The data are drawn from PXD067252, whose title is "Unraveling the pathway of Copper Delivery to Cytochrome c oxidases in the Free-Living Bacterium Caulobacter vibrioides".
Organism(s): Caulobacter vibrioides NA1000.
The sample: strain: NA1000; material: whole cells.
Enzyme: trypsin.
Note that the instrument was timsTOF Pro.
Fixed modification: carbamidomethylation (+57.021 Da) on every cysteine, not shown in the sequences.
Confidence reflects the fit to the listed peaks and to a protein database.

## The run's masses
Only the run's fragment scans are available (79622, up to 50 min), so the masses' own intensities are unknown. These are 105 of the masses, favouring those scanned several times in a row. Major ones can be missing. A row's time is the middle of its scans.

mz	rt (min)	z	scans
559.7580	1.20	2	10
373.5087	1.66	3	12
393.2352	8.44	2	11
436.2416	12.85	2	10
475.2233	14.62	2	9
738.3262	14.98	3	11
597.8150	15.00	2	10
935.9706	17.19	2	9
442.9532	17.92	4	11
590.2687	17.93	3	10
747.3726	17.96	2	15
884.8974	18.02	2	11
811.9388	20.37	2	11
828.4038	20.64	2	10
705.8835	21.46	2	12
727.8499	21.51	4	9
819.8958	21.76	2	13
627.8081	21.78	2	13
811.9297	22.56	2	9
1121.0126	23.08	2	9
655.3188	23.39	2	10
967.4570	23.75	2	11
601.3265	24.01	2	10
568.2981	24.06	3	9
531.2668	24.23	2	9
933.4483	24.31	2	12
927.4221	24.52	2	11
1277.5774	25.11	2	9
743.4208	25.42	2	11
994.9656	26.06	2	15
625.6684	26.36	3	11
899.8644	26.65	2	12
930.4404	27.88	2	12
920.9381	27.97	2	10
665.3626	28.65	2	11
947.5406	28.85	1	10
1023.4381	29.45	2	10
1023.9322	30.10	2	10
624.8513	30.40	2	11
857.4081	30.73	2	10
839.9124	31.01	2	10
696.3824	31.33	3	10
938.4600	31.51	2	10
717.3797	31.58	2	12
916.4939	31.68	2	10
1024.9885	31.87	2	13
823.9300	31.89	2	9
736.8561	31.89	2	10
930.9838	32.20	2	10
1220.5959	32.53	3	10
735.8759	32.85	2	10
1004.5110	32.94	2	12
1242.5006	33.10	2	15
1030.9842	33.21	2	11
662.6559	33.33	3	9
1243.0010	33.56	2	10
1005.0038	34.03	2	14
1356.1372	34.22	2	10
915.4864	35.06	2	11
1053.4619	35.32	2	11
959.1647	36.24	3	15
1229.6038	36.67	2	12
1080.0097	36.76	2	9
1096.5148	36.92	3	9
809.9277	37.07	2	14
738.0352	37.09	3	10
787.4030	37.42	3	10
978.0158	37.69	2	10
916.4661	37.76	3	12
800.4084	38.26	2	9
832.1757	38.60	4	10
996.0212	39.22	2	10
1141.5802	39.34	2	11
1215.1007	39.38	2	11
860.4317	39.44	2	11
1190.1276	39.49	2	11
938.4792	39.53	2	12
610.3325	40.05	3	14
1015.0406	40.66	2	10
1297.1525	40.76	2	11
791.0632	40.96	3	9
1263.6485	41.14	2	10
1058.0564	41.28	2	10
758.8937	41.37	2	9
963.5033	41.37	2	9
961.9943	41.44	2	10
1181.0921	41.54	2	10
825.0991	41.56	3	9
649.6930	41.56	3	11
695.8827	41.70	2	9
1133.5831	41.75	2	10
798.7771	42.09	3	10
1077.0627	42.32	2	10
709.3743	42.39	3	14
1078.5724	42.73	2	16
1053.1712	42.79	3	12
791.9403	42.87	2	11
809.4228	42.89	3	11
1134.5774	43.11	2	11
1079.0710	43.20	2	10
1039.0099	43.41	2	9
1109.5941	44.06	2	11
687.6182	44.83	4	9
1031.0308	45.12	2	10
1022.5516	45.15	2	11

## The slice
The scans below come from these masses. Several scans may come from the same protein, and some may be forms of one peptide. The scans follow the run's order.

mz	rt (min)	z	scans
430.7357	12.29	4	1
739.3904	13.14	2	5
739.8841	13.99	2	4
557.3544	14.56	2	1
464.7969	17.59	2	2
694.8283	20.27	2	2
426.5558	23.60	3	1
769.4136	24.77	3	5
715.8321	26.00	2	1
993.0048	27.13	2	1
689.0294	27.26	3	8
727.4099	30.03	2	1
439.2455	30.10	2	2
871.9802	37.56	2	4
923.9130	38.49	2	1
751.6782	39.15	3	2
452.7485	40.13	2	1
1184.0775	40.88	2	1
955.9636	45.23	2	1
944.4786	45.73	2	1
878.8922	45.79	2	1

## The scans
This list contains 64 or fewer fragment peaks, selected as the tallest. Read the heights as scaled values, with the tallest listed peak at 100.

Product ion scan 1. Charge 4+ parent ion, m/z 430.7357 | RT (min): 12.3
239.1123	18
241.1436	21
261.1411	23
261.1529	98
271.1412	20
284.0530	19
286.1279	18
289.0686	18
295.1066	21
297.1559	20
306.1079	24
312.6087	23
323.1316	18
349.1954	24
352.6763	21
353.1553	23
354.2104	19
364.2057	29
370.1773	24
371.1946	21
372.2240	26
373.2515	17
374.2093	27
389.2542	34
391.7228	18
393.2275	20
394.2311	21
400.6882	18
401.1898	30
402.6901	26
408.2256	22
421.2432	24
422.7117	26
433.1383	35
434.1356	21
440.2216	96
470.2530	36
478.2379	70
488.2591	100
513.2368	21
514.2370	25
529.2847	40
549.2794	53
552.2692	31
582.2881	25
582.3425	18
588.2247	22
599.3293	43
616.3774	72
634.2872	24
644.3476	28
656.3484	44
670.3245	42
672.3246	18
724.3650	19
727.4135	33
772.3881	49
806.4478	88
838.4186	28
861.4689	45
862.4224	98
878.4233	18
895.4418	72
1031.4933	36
Peak annotations:
- 261.1529: y2+
- 389.2542: y3+
- 616.3774: y6+
- 421.2432: y8++
- 239.1123: b2+
- 440.2216: b8++
- 372.2240: y3-NH3+
- 727.4135: y7-NH3+
- 364.2057: y7-NH3++
- 470.2530: y9-NH3++
- 349.1954: b3-H2O+
- 862.4224: b8-NH3+
Shortlist:
  HTKPTQADPQGGIKNK (confidence 90%)

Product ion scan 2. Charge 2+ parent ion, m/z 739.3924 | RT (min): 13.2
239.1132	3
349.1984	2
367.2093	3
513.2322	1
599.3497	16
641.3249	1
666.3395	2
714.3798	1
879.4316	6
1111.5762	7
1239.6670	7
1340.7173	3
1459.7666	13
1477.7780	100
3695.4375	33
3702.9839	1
Peak annotations:
- 599.3497: y6+
- 714.3798: y7+
- 1111.5762: y11+
- 1239.6670: y12+
- 1340.7173: y13+
- 239.1132: b2+
- 367.2093: b3+
- 879.4316: b8+
- 666.3395: b13++
- 349.1984: b3-H2O+
- 1477.7780: p+
- 513.2322: int PTQAD
Shortlist:
  HTKPTQADPQGGIK (confidence 90%)

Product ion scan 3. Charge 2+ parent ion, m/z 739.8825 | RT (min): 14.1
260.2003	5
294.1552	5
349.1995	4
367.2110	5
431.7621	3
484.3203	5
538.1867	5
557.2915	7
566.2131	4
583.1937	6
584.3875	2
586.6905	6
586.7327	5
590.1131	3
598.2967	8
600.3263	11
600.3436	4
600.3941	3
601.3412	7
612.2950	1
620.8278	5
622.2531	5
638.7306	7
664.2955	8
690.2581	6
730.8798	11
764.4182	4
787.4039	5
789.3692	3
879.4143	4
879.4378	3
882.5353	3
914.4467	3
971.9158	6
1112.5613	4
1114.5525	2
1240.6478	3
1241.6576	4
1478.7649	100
Against scan 2, the neutral mass is about 0.98 Da heavier. The peaks in common include scan 2's b3+ and b8+. Shifted by that mass: that scan's y6+ to 600.3436, y11+ to 1112.5613, y12+ to 1240.6478.
Peak annotations:
- 260.2003: y2+
- 600.3436: y6+
- 914.4467: y9+
- 1112.5613: y11+
- 1240.6478: y12+
- 620.8278: y12++
- 367.2110: b3+
- 764.4182: b7+
- 879.4378: b8+
- 349.1995: b3-H2O+
- 730.8798: p-H2O++
- 1478.7649: p+
- 1241.6576: y12+ isotope
Shortlist:
  HTKPTQADPQ[Deamidated]GGIK (confidence 65%)

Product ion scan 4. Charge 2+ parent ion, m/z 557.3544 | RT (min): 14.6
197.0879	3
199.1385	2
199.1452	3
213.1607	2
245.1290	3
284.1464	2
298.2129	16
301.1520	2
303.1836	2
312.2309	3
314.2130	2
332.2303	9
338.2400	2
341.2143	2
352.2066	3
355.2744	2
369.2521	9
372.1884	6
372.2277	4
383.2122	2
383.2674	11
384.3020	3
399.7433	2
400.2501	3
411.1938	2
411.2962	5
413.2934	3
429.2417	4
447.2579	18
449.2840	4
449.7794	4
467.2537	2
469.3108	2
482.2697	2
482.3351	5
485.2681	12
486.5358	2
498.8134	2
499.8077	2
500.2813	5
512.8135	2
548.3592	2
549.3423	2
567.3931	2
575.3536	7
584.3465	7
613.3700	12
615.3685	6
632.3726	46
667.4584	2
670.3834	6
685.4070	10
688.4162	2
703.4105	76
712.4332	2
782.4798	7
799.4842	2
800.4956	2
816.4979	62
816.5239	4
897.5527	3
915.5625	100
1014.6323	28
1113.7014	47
Peak annotations:
- 332.2303: y3+
- 447.2579: y4+
- 575.3536: y5+
- 632.3726: y6+
- 703.4105: y7+
- 352.2066: y7++
- 816.4979: y8+
- 915.5625: y9+
- 1014.6323: y10+
- 199.1452: b2+
- 298.2129: b3+
- 411.2962: b4+
- 482.3351: b5+
- 667.4584: b7+
- 782.4798: b8+
- 429.2417: y4-H2O+
- 685.4070: y7-H2O+
- 399.7433: y8-H2O++
- 897.5527: y9-H2O+
- 449.2840: y9-H2O++
- 498.8134: y10-H2O++
- 1113.7014: p+
- 213.1607: int VL
- 301.1520: int GKD
- 312.2309: int VVL
- 372.1884: int AGKD
- 372.2277: int KDK
- 383.2674: int VVLA
Shortlist:
  VVVLAGKDKGK (confidence 99%)

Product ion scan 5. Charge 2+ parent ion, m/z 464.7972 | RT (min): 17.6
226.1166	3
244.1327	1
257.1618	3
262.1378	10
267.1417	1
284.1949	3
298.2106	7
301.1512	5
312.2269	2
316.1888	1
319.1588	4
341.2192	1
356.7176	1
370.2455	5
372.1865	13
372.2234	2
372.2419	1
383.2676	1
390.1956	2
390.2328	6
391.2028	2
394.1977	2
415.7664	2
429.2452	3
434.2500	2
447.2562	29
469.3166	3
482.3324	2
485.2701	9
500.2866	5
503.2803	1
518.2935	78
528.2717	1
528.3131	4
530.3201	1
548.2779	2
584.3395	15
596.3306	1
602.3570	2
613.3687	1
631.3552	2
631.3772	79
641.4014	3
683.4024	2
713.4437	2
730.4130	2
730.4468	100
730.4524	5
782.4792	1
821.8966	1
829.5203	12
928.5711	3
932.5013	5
Compared with scan 4, this peptide measures about 185.11 Da lighter. Shared peaks include that scan's b3+, b5+ and b8+. Shifted by that mass: that scan's y4+ to 262.1378 (y2+ here), y5+ to 390.2328 (y3+ here), y6+ to 447.2562 (y4+ here), y7+ to 518.2935 (y5+ here), y8+ to 631.3772 (y6+ here).
Peak annotations:
- 262.1378: y2+
- 390.2328: y3+
- 447.2562: y4+
- 518.2935: y5+
- 631.3772: y6+
- 316.1888: y6++
- 730.4468: y7+
- 829.5203: y8+
- 298.2106: b3+
- 482.3324: b5+
- 782.4792: b8+
- 244.1327: y2-H2O+
- 372.2234: y3-H2O+
- 429.2452: y4-H2O+
- 500.2866: y5-H2O+
- 613.3687: y6-H2O+
- 356.7176: y7-H2O++
- 257.1618: int AGK
- 284.1949: int VLA
- 301.1512: int GKD
- 312.2269: int VVL
- 341.2192: int VLAG
- 370.2455: int LAGK
- 372.1865: int AGKD
- 383.2676: int VVLA
Shortlist:
  VVVLAGKDK (confidence 99%)

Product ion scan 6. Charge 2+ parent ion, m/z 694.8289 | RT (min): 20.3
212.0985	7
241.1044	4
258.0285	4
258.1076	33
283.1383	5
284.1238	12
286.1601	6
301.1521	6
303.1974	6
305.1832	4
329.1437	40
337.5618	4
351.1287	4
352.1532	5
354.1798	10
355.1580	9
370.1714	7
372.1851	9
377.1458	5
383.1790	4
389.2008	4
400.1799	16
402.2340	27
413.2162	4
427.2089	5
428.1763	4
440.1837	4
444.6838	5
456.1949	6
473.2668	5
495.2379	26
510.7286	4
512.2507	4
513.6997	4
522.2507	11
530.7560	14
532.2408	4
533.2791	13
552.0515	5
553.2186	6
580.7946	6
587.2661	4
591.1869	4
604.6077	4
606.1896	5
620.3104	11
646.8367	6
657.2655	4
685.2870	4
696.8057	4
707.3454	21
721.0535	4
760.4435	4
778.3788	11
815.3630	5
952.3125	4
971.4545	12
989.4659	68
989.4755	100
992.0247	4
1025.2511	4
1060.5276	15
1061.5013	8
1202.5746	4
Peak annotations:
- 305.1832: y3+
- 402.2340: y4+
- 533.2791: y5+
- 620.3104: y6+
- 707.3454: y7+
- 354.1798: y7++
- 778.3788: y8+
- 989.4755: y10+
- 495.2379: y10++
- 1060.5276: y11+
- 530.7560: y11++
- 1202.5746: y13+
- 258.1076: b3+
- 329.1437: b4+
- 400.1799: b5+
- 971.4545: y10-H2O+
- 522.2507: y11-NH3++
- 301.1521: a4+
- 283.1383: int APN
- 370.1714: int PNAS
Shortlist:
  ADAAAPNASSMPSAK (confidence 99%)

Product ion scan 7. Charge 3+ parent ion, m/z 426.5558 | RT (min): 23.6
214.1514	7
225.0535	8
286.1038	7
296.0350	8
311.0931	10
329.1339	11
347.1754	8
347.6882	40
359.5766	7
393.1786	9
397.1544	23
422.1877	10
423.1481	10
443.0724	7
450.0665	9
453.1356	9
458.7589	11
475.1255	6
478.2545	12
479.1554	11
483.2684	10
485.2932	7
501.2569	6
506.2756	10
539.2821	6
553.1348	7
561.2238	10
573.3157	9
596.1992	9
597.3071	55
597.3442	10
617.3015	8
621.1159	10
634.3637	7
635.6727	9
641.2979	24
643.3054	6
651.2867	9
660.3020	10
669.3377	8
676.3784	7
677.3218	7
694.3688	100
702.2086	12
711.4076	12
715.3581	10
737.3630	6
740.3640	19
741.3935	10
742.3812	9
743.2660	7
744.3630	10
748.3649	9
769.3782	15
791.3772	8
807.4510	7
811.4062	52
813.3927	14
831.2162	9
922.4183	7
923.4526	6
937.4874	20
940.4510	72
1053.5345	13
Peak annotations:
- 597.3071: y5+
- 694.3688: y6+
- 347.6882: y6++
- 807.4510: y7+
- 573.3157: y10-H2O++
Shortlist:
  GGQVELPGEHVR (confidence 85%)

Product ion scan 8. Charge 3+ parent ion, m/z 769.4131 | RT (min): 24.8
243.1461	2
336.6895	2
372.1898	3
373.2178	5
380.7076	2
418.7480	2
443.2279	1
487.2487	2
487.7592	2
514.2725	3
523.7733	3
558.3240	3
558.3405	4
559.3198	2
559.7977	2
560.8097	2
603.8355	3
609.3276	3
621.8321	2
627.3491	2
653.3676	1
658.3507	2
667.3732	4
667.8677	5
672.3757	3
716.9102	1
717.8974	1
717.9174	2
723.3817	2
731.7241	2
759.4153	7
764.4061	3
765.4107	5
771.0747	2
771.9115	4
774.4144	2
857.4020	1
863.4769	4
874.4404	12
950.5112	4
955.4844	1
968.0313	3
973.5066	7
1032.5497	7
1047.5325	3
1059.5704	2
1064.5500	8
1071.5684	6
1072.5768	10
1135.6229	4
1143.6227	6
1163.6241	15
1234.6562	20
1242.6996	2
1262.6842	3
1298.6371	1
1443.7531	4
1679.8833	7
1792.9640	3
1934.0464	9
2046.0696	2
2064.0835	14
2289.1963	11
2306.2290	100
Peak annotations:
- 373.2178: y3+
- 558.3405: y5+
- 672.3757: y6+
- 336.6895: y6++
- 759.4153: y7+
- 874.4404: y8+
- 973.5066: y9+
- 487.2487: y9++
- 1072.5768: y10+
- 1143.6227: y11+
- 1242.6996: y12+
- 621.8321: y12++
- 1443.7531: y14+
- 771.9115: y15++
- 1679.8833: y16+
- 1792.9640: y17+
- 968.0313: y19++
- 2064.0835: y20+
- 1032.5497: y20++
- 243.1461: b2+
- 372.1898: b3+
- 443.2279: b4+
- 627.3491: b6+
- 764.4061: b7+
- 863.4769: b8+
- 950.5112: b9+
- 1064.5500: b10+
- 1163.6241: b11+
- 1234.6562: b12+
- 667.3732: b13++
- 716.9102: b14++
- 774.4144: b15++
- 1934.0464: b19+
- 857.4020: y8-NH3+
- 955.4844: y9-H2O+
- 2046.0696: y20-H2O+
- 609.3276: b6-H2O+
- 1047.5325: b10-NH3+
- 523.7733: b10-H2O++
- 658.3507: b13-H2O++
- 765.4107: b15-H2O++
- 1135.6229: a11+
- 2306.2290: p+
Shortlist:
  NKEAALHVSNVAVVDSNGKPTR (confidence 99%)

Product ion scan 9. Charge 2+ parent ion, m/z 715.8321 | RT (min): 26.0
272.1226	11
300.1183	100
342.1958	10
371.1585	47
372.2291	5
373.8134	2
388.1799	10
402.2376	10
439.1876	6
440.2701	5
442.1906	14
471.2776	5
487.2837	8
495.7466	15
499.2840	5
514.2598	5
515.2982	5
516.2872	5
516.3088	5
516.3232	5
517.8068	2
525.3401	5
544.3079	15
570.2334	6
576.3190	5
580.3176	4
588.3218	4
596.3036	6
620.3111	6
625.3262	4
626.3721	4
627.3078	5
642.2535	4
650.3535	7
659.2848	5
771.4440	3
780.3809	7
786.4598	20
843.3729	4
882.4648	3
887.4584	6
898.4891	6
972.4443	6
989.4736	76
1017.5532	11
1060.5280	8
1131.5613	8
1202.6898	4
Against scan 6, this peptide measures about 42.01 Da heavier. Shared peaks include scan 6's y4+, y6+, y10+ and y11+. Shifted by that mass: scan 6's b3+ to 300.1183, b4+ to 371.1585, b5+ to 442.1906.
Peak annotations:
- 402.2376: y4+
- 620.3111: y6+
- 989.4736: y10+
- 1060.5280: y11+
- 1131.5613: y12+
- 300.1183: b3+
- 371.1585: b4+
- 442.1906: b5+
- 972.4443: y10-NH3+
- 272.1226: a3+
Shortlist:
  [Acetyl]-ADAAAPNASSMPSAK (confidence 90%)

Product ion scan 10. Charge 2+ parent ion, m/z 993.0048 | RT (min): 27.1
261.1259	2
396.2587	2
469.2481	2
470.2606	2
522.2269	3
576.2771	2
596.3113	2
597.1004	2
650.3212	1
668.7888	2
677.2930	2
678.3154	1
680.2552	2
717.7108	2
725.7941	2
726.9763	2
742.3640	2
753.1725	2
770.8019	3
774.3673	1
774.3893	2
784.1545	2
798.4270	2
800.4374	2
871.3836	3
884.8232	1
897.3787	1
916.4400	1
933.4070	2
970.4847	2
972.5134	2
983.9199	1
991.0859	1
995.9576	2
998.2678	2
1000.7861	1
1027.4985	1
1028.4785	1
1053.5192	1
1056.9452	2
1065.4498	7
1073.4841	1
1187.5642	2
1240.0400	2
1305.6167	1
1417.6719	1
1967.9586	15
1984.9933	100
Peak annotations:
- 576.2771: y5+
- 774.3673: y7+
- 916.4400: y9+
- 1187.5642: y12+
- 798.4270: b7+
- 970.4847: b9+
- 1984.9933: p+
Shortlist:
  QLKAELDGDVAAPTGEQSR (confidence 90%)

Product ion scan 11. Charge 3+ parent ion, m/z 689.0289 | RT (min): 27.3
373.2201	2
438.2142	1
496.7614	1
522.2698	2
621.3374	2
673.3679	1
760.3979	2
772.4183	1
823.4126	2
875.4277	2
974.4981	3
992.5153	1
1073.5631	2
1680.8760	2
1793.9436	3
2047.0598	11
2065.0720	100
Peak annotations:
- 373.2201: y3+
- 673.3679: y6+
- 760.3979: y7+
- 875.4277: y8+
- 438.2142: y8++
- 974.4981: y9+
- 1073.5631: y10+
- 772.4183: y15++
- 1680.8760: y16+
- 1793.9436: y17+
- 522.2698: b5+
- 621.3374: b6+
- 992.5153: b10+
- 496.7614: b10++
- 2065.0720: p+
Shortlist:
  EAALHVSNVAVVDSN[Deamidated]GKPTR (confidence 95%)

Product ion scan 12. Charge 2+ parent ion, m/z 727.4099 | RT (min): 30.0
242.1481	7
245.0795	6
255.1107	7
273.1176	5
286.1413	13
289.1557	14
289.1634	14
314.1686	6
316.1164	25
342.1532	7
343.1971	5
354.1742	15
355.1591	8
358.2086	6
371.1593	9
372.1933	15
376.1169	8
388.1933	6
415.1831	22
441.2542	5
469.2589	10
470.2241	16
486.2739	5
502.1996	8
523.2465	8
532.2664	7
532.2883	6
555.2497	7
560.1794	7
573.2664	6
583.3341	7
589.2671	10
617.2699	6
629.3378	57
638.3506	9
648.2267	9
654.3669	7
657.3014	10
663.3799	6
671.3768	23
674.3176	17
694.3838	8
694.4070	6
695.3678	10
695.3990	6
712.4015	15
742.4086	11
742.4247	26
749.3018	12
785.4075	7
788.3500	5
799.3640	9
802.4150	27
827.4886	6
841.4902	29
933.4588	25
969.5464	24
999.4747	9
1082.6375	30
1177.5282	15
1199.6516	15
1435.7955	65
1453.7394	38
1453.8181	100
Peak annotations:
- 289.1634: y2+
- 532.2883: y4+
- 629.3378: y5+
- 742.4247: y6+
- 841.4902: y7+
- 969.5464: y8+
- 1082.6375: y9+
- 663.3799: y12++
- 273.1176: b3+
- 372.1933: b4+
- 712.4015: b7+
- 583.3341: b11++
- 255.1107: b3-H2O+
- 354.1742: b4-H2O+
- 355.1591: b4-NH3+
- 694.3838: b7-H2O+
- 695.3678: b7-NH3+
- 1453.8181: p+
Shortlist:
  QGSVLQVLPKDNR (confidence 99%)

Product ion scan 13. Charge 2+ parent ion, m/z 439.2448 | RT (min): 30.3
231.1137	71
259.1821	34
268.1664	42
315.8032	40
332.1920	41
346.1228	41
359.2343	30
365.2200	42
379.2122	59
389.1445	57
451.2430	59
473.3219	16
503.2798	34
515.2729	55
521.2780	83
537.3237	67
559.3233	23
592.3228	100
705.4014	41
Peak annotations:
- 379.2122: y3+
- 521.2780: y5+
- 592.3228: y6+
- 705.4014: y7+
- 268.1664: b3-H2O+
Shortlist:
  ATLAAAFGR (confidence 90%)

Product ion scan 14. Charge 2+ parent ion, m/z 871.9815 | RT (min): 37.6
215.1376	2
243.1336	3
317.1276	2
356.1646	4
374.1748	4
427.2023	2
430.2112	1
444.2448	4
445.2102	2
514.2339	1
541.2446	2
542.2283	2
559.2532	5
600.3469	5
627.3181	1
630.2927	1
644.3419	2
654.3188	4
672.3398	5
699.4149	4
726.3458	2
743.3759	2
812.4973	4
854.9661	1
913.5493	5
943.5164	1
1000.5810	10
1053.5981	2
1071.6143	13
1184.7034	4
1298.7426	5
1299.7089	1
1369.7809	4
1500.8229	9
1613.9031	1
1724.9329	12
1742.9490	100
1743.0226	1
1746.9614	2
Peak annotations:
- 444.2448: y4+
- 600.3469: y5+
- 699.4149: y6+
- 812.4973: y7+
- 913.5493: y8+
- 1000.5810: y9+
- 1071.6143: y10+
- 1184.7034: y11+
- 1298.7426: y12+
- 1369.7809: y13+
- 1500.8229: y14+
- 1613.9031: y15+
- 243.1336: b2+
- 374.1748: b3+
- 445.2102: b4+
- 559.2532: b5+
- 672.3398: b6+
- 743.3759: b7+
- 1299.7089: b12+
- 1053.5981: y10-H2O+
- 356.1646: b3-H2O+
- 427.2023: b4-H2O+
- 541.2446: b5-H2O+
- 542.2283: b5-NH3+
- 726.3458: b7-NH3+
- 215.1376: a2+
- 644.3419: a6+
- 1742.9490: p+
- 317.1276: int MAN
- 430.2112: int IMAN
Shortlist:
  EIMANLASTIVRPEAK (confidence 99%)

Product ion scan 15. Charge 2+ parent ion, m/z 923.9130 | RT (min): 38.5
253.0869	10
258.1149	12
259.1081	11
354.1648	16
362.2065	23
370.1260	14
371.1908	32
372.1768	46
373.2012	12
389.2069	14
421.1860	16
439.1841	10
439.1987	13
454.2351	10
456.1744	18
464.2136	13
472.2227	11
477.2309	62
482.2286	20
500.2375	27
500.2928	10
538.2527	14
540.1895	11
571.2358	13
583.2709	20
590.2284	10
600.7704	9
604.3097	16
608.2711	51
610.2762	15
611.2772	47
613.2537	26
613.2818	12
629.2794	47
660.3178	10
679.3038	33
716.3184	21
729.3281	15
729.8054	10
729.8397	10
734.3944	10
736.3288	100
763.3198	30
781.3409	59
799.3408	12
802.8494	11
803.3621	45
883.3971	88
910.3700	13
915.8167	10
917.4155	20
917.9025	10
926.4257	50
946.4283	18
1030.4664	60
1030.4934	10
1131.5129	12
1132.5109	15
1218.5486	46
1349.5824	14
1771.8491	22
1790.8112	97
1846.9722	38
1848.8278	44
Peak annotations:
- 362.2065: y4+
- 477.2309: y5+
- 608.2711: y6+
- 679.3038: y7+
- 736.3288: y8+
- 883.3971: y9+
- 1030.4664: y10+
- 1131.5129: y11+
- 1218.5486: y12+
- 802.8494: y15++
- 372.1768: b3+
- 500.2375: b4+
- 629.2794: b5+
- 716.3184: b6+
- 600.7704: y12-H2O++
- 729.3281: y14-H2O++
- 354.1648: b3-H2O+
- 482.2286: b4-H2O+
- 799.3408: b7-H2O+
- 371.1908: int LEQ
- 1132.5109: y11+ isotope
Shortlist:
  ELEQESTFFGAMDGASK (confidence 99%)

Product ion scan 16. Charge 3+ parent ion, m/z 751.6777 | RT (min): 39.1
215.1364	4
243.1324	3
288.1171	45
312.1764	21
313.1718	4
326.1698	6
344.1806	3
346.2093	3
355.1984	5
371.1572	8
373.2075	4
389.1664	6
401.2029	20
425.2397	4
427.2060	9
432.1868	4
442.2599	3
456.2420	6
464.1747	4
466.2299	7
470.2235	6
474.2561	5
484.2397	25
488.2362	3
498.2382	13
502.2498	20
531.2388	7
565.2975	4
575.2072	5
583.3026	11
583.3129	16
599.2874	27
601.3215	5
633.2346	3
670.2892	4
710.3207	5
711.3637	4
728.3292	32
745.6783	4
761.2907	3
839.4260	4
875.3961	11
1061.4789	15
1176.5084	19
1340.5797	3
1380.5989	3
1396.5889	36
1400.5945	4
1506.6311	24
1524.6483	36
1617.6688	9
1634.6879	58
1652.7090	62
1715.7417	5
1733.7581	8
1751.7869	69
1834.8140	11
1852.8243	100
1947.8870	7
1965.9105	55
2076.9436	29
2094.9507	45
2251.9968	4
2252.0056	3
Peak annotations:
- 312.1764: y2+
- 427.2060: y3+
- 498.2382: y4+
- 599.2874: y5+
- 728.3292: y6+
- 875.3961: y7+
- 1061.4789: y8+
- 531.2388: y8++
- 1176.5084: y9+
- 670.2892: y10++
- 1396.5889: y11+
- 1524.6483: y12+
- 1652.7090: y13+
- 1751.7869: y14+
- 1852.8243: y15+
- 1965.9105: y16+
- 2094.9507: y17+
- 288.1171: b3+
- 401.2029: b4+
- 502.2498: b5+
- 601.3215: b6+
- 710.3207: y6-H2O+
- 1506.6311: y12-H2O+
- 1634.6879: y13-H2O+
- 1733.7581: y14-H2O+
- 1834.8140: y15-H2O+
- 1947.8870: y16-H2O+
- 2076.9436: y17-H2O+
- 484.2397: b5-H2O+
- 583.3129: b6-H2O+
- 711.3637: b7-H2O+
- 839.4260: b8-H2O+
- 373.2075: a4+
- 474.2561: a5+
- 745.6783: p-H2O+++
- 243.1324: int EL
- 326.1698: int ELT-H2O
- 344.1806: int ELT
- 464.1747: int QGYD
Shortlist:
  SAELTVQQGYDWFETADHR (confidence 99%)

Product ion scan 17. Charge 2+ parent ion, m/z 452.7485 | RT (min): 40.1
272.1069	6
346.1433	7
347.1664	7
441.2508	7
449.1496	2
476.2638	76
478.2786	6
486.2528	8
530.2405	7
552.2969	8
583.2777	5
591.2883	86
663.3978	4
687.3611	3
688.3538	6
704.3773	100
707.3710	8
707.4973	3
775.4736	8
Peak annotations:
- 476.2638: y4+
- 591.2883: y5+
- 704.3773: y6+
- 486.2528: b5+
- 687.3611: y6-NH3+
Shortlist:
  SLLDGLMR (confidence 99%)

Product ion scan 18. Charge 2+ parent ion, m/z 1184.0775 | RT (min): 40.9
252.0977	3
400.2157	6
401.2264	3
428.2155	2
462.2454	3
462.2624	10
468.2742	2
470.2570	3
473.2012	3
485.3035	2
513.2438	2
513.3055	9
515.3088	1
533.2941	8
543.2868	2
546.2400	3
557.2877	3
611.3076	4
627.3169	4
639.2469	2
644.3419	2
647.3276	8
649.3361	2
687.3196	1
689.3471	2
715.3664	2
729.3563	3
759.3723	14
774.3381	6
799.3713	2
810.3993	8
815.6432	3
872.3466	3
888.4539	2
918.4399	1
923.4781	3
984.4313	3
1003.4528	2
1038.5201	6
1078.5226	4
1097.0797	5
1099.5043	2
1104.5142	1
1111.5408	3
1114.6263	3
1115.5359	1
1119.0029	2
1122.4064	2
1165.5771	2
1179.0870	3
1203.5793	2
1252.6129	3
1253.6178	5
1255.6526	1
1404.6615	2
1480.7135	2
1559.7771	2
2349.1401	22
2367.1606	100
Peak annotations:
- 462.2624: y4+
- 533.2941: y5+
- 647.3276: y6+
- 810.3993: y7+
- 923.4781: y8+
- 1165.5771: y11+
- 1252.6129: y12+
- 1480.7135: y14+
- 400.2157: b4+
- 513.3055: b5+
- 644.3419: b6+
- 759.3723: b7+
- 1115.5359: b11+
- 1119.0029: y22-NH3++
- 627.3169: b6-NH3+
- 799.3713: b8-NH3+
- 984.4313: b10-H2O+
- 485.3035: a5+
Shortlist:
  LTNALMDGADLSGANLYNADLSK (confidence 99%)

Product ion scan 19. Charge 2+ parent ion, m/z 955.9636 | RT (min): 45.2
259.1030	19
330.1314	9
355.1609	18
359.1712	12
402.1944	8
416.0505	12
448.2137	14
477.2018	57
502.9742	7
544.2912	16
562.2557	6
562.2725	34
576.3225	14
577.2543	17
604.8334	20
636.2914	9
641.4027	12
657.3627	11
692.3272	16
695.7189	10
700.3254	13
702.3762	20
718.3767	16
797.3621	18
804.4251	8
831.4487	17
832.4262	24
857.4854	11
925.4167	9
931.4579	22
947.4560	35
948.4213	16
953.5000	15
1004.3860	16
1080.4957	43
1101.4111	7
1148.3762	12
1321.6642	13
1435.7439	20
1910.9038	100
Peak annotations:
- 448.2137: y4+
- 577.2543: y5+
- 1080.4957: y10+
- 1321.6642: y12+
- 330.1314: b3+
- 477.2018: b4+
- 700.3254: b6-H2O+
- 947.4560: p-NH3++
Shortlist:
  AEEFLQLGVEAFETGDR (confidence 90%)

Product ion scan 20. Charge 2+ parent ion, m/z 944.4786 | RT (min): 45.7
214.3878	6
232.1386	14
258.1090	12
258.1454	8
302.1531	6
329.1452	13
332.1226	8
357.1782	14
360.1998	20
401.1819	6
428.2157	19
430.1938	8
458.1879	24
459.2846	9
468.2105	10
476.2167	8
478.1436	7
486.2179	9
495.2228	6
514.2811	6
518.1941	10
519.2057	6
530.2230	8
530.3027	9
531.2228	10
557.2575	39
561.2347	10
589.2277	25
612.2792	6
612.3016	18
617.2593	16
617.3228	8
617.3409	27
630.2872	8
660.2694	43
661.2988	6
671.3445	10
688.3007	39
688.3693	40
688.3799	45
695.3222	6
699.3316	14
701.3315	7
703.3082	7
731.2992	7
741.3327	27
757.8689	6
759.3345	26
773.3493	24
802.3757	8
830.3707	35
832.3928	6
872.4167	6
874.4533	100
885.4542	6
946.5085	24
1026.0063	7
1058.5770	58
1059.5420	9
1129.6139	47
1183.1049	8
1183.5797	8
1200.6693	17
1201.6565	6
Peak annotations:
- 232.1386: y2+
- 360.1998: y4+
- 530.3027: y6+
- 617.3409: y7+
- 688.3693: y8+
- 874.4533: y9+
- 1058.5770: y11+
- 1129.6139: y12+
- 357.1782: b4+
- 428.2157: b5+
- 557.2575: b6+
- 688.3007: b7+
- 759.3345: b8+
- 830.3707: b9+
- 671.3445: y8-NH3+
- 757.8689: y16-NH3++
- 741.3327: b8-H2O+
- 802.3757: a9+
- 258.1090: int AAD
- 258.1454: int SAV
- 329.1452: int AADA
Shortlist:
  VAADAEMAALAWASAVAGGR (confidence 99%)

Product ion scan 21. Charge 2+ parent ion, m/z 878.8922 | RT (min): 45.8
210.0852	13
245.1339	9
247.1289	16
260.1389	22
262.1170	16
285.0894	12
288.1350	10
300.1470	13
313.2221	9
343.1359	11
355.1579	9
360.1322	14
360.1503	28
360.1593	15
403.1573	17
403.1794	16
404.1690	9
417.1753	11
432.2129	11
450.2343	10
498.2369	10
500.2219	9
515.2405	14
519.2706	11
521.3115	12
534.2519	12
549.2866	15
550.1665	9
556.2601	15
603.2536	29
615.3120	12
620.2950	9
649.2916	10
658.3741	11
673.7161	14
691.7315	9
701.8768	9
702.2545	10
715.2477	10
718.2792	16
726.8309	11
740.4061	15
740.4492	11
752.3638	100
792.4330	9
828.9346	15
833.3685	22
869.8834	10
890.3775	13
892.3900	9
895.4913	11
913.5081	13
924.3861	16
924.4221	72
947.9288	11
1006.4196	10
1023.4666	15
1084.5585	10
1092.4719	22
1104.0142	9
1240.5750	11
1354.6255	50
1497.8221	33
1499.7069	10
Peak annotations:
- 752.3638: y6+
- 924.4221: y8+
- 1354.6255: y11+
- 288.1350: b2+
- 403.1573: b3+
- 500.2219: b4+
- 833.3685: b6+
- 890.3775: b7+
- 1092.4719: y9-H2O+
- 620.2950: y10-H2O++
- 260.1389: a2+
- 869.8834: p-H2O++
- 417.1753: int GDPF
- 603.2536: int PFWGD
Shortlist:
  TWDPFWGDPFFADR (confidence 90%)

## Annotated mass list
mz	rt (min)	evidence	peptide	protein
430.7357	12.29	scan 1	HTKPTQADPQGGIKNK	rplX
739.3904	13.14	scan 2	HTKPTQADPQGGIK	rplX
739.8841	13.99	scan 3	HTKPTQADPQ[Deamidated]GGIK (uncertain)	rplX, if the peptide is right
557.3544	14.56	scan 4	VVVLAGKDKGK	rplX
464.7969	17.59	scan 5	VVVLAGKDK	rplX
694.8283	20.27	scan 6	ADAAAPNASSMPSAK	flhA
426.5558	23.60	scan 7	GGQVELPGEHVR	flhA
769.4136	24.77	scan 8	NKEAALHVSNVAVVDSNGKPTR	rplX
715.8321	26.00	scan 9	[Acetyl]-ADAAAPNASSMPSAK	flhA
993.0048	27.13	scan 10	QLKAELDGDVAAPTGEQSR	ATP phosphoribosyltransferase regulatory subunit (A0A0H3CDV1)
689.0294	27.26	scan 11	EAALHVSNVAVVDSN[Deamidated]GKPTR	rplX
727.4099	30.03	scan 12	QGSVLQVLPKDNR	rplX
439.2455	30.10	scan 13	ATLAAAFGR	ATP phosphoribosyltransferase regulatory subunit (A0A0H3CDV1)
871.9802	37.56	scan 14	EIMANLASTIVRPEAK	DUF4136 domain-containing protein (A0A0H3C597)
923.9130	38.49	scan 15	ELEQESTFFGAMDGASK	flhA
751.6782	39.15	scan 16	SAELTVQQGYDWFETADHR	DUF4136 domain-containing protein (A0A0H3C597)
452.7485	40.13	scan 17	SLLDGLMR	flhA
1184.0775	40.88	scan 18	LTNALMDGADLSGANLYNADLSK	Pentapeptide repeat protein (A0A0H3C6L8)
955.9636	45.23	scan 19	AEEFLQLGVEAFETGDR	ATP phosphoribosyltransferase regulatory subunit (A0A0H3CDV1)
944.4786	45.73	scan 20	VAADAEMAALAWASAVAGGR	ATP phosphoribosyltransferase regulatory subunit (A0A0H3CDV1)
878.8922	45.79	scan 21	TWDPFWGDPFFADR	DUF4136 domain-containing protein (A0A0H3C597)

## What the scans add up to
- Scans 1, 2, 4, 5, 8, 11 and 12: 7 peptides of Large ribosomal subunit protein uL24 (rplX, B8H4E5). These scans cover residues 11-34 and 46-81 of its 104 residues. Scan 3 may belong here too.
- Scans 6, 7, 9, 15 and 17: 4 peptides of Flagellar biosynthesis protein FlhA (flhA, Q03845). These scans cover residues 2-24, 192-208 and 450-461 of its 700 residues.
- Scans 10, 13, 19 and 20: 4 peptides of ATP phosphoribosyltransferase regulatory subunit (CCNA_03627, A0A0H3CDV1). These scans cover residues 112-148, 187-205 and 318-326 of its 386 residues.
- Scans 14, 16 and 21: 3 peptides of DUF4136 domain-containing protein (CCNA_00124, A0A0H3C597). These scans cover residues 73-91, 133-146 and 180-195 of its 195 residues.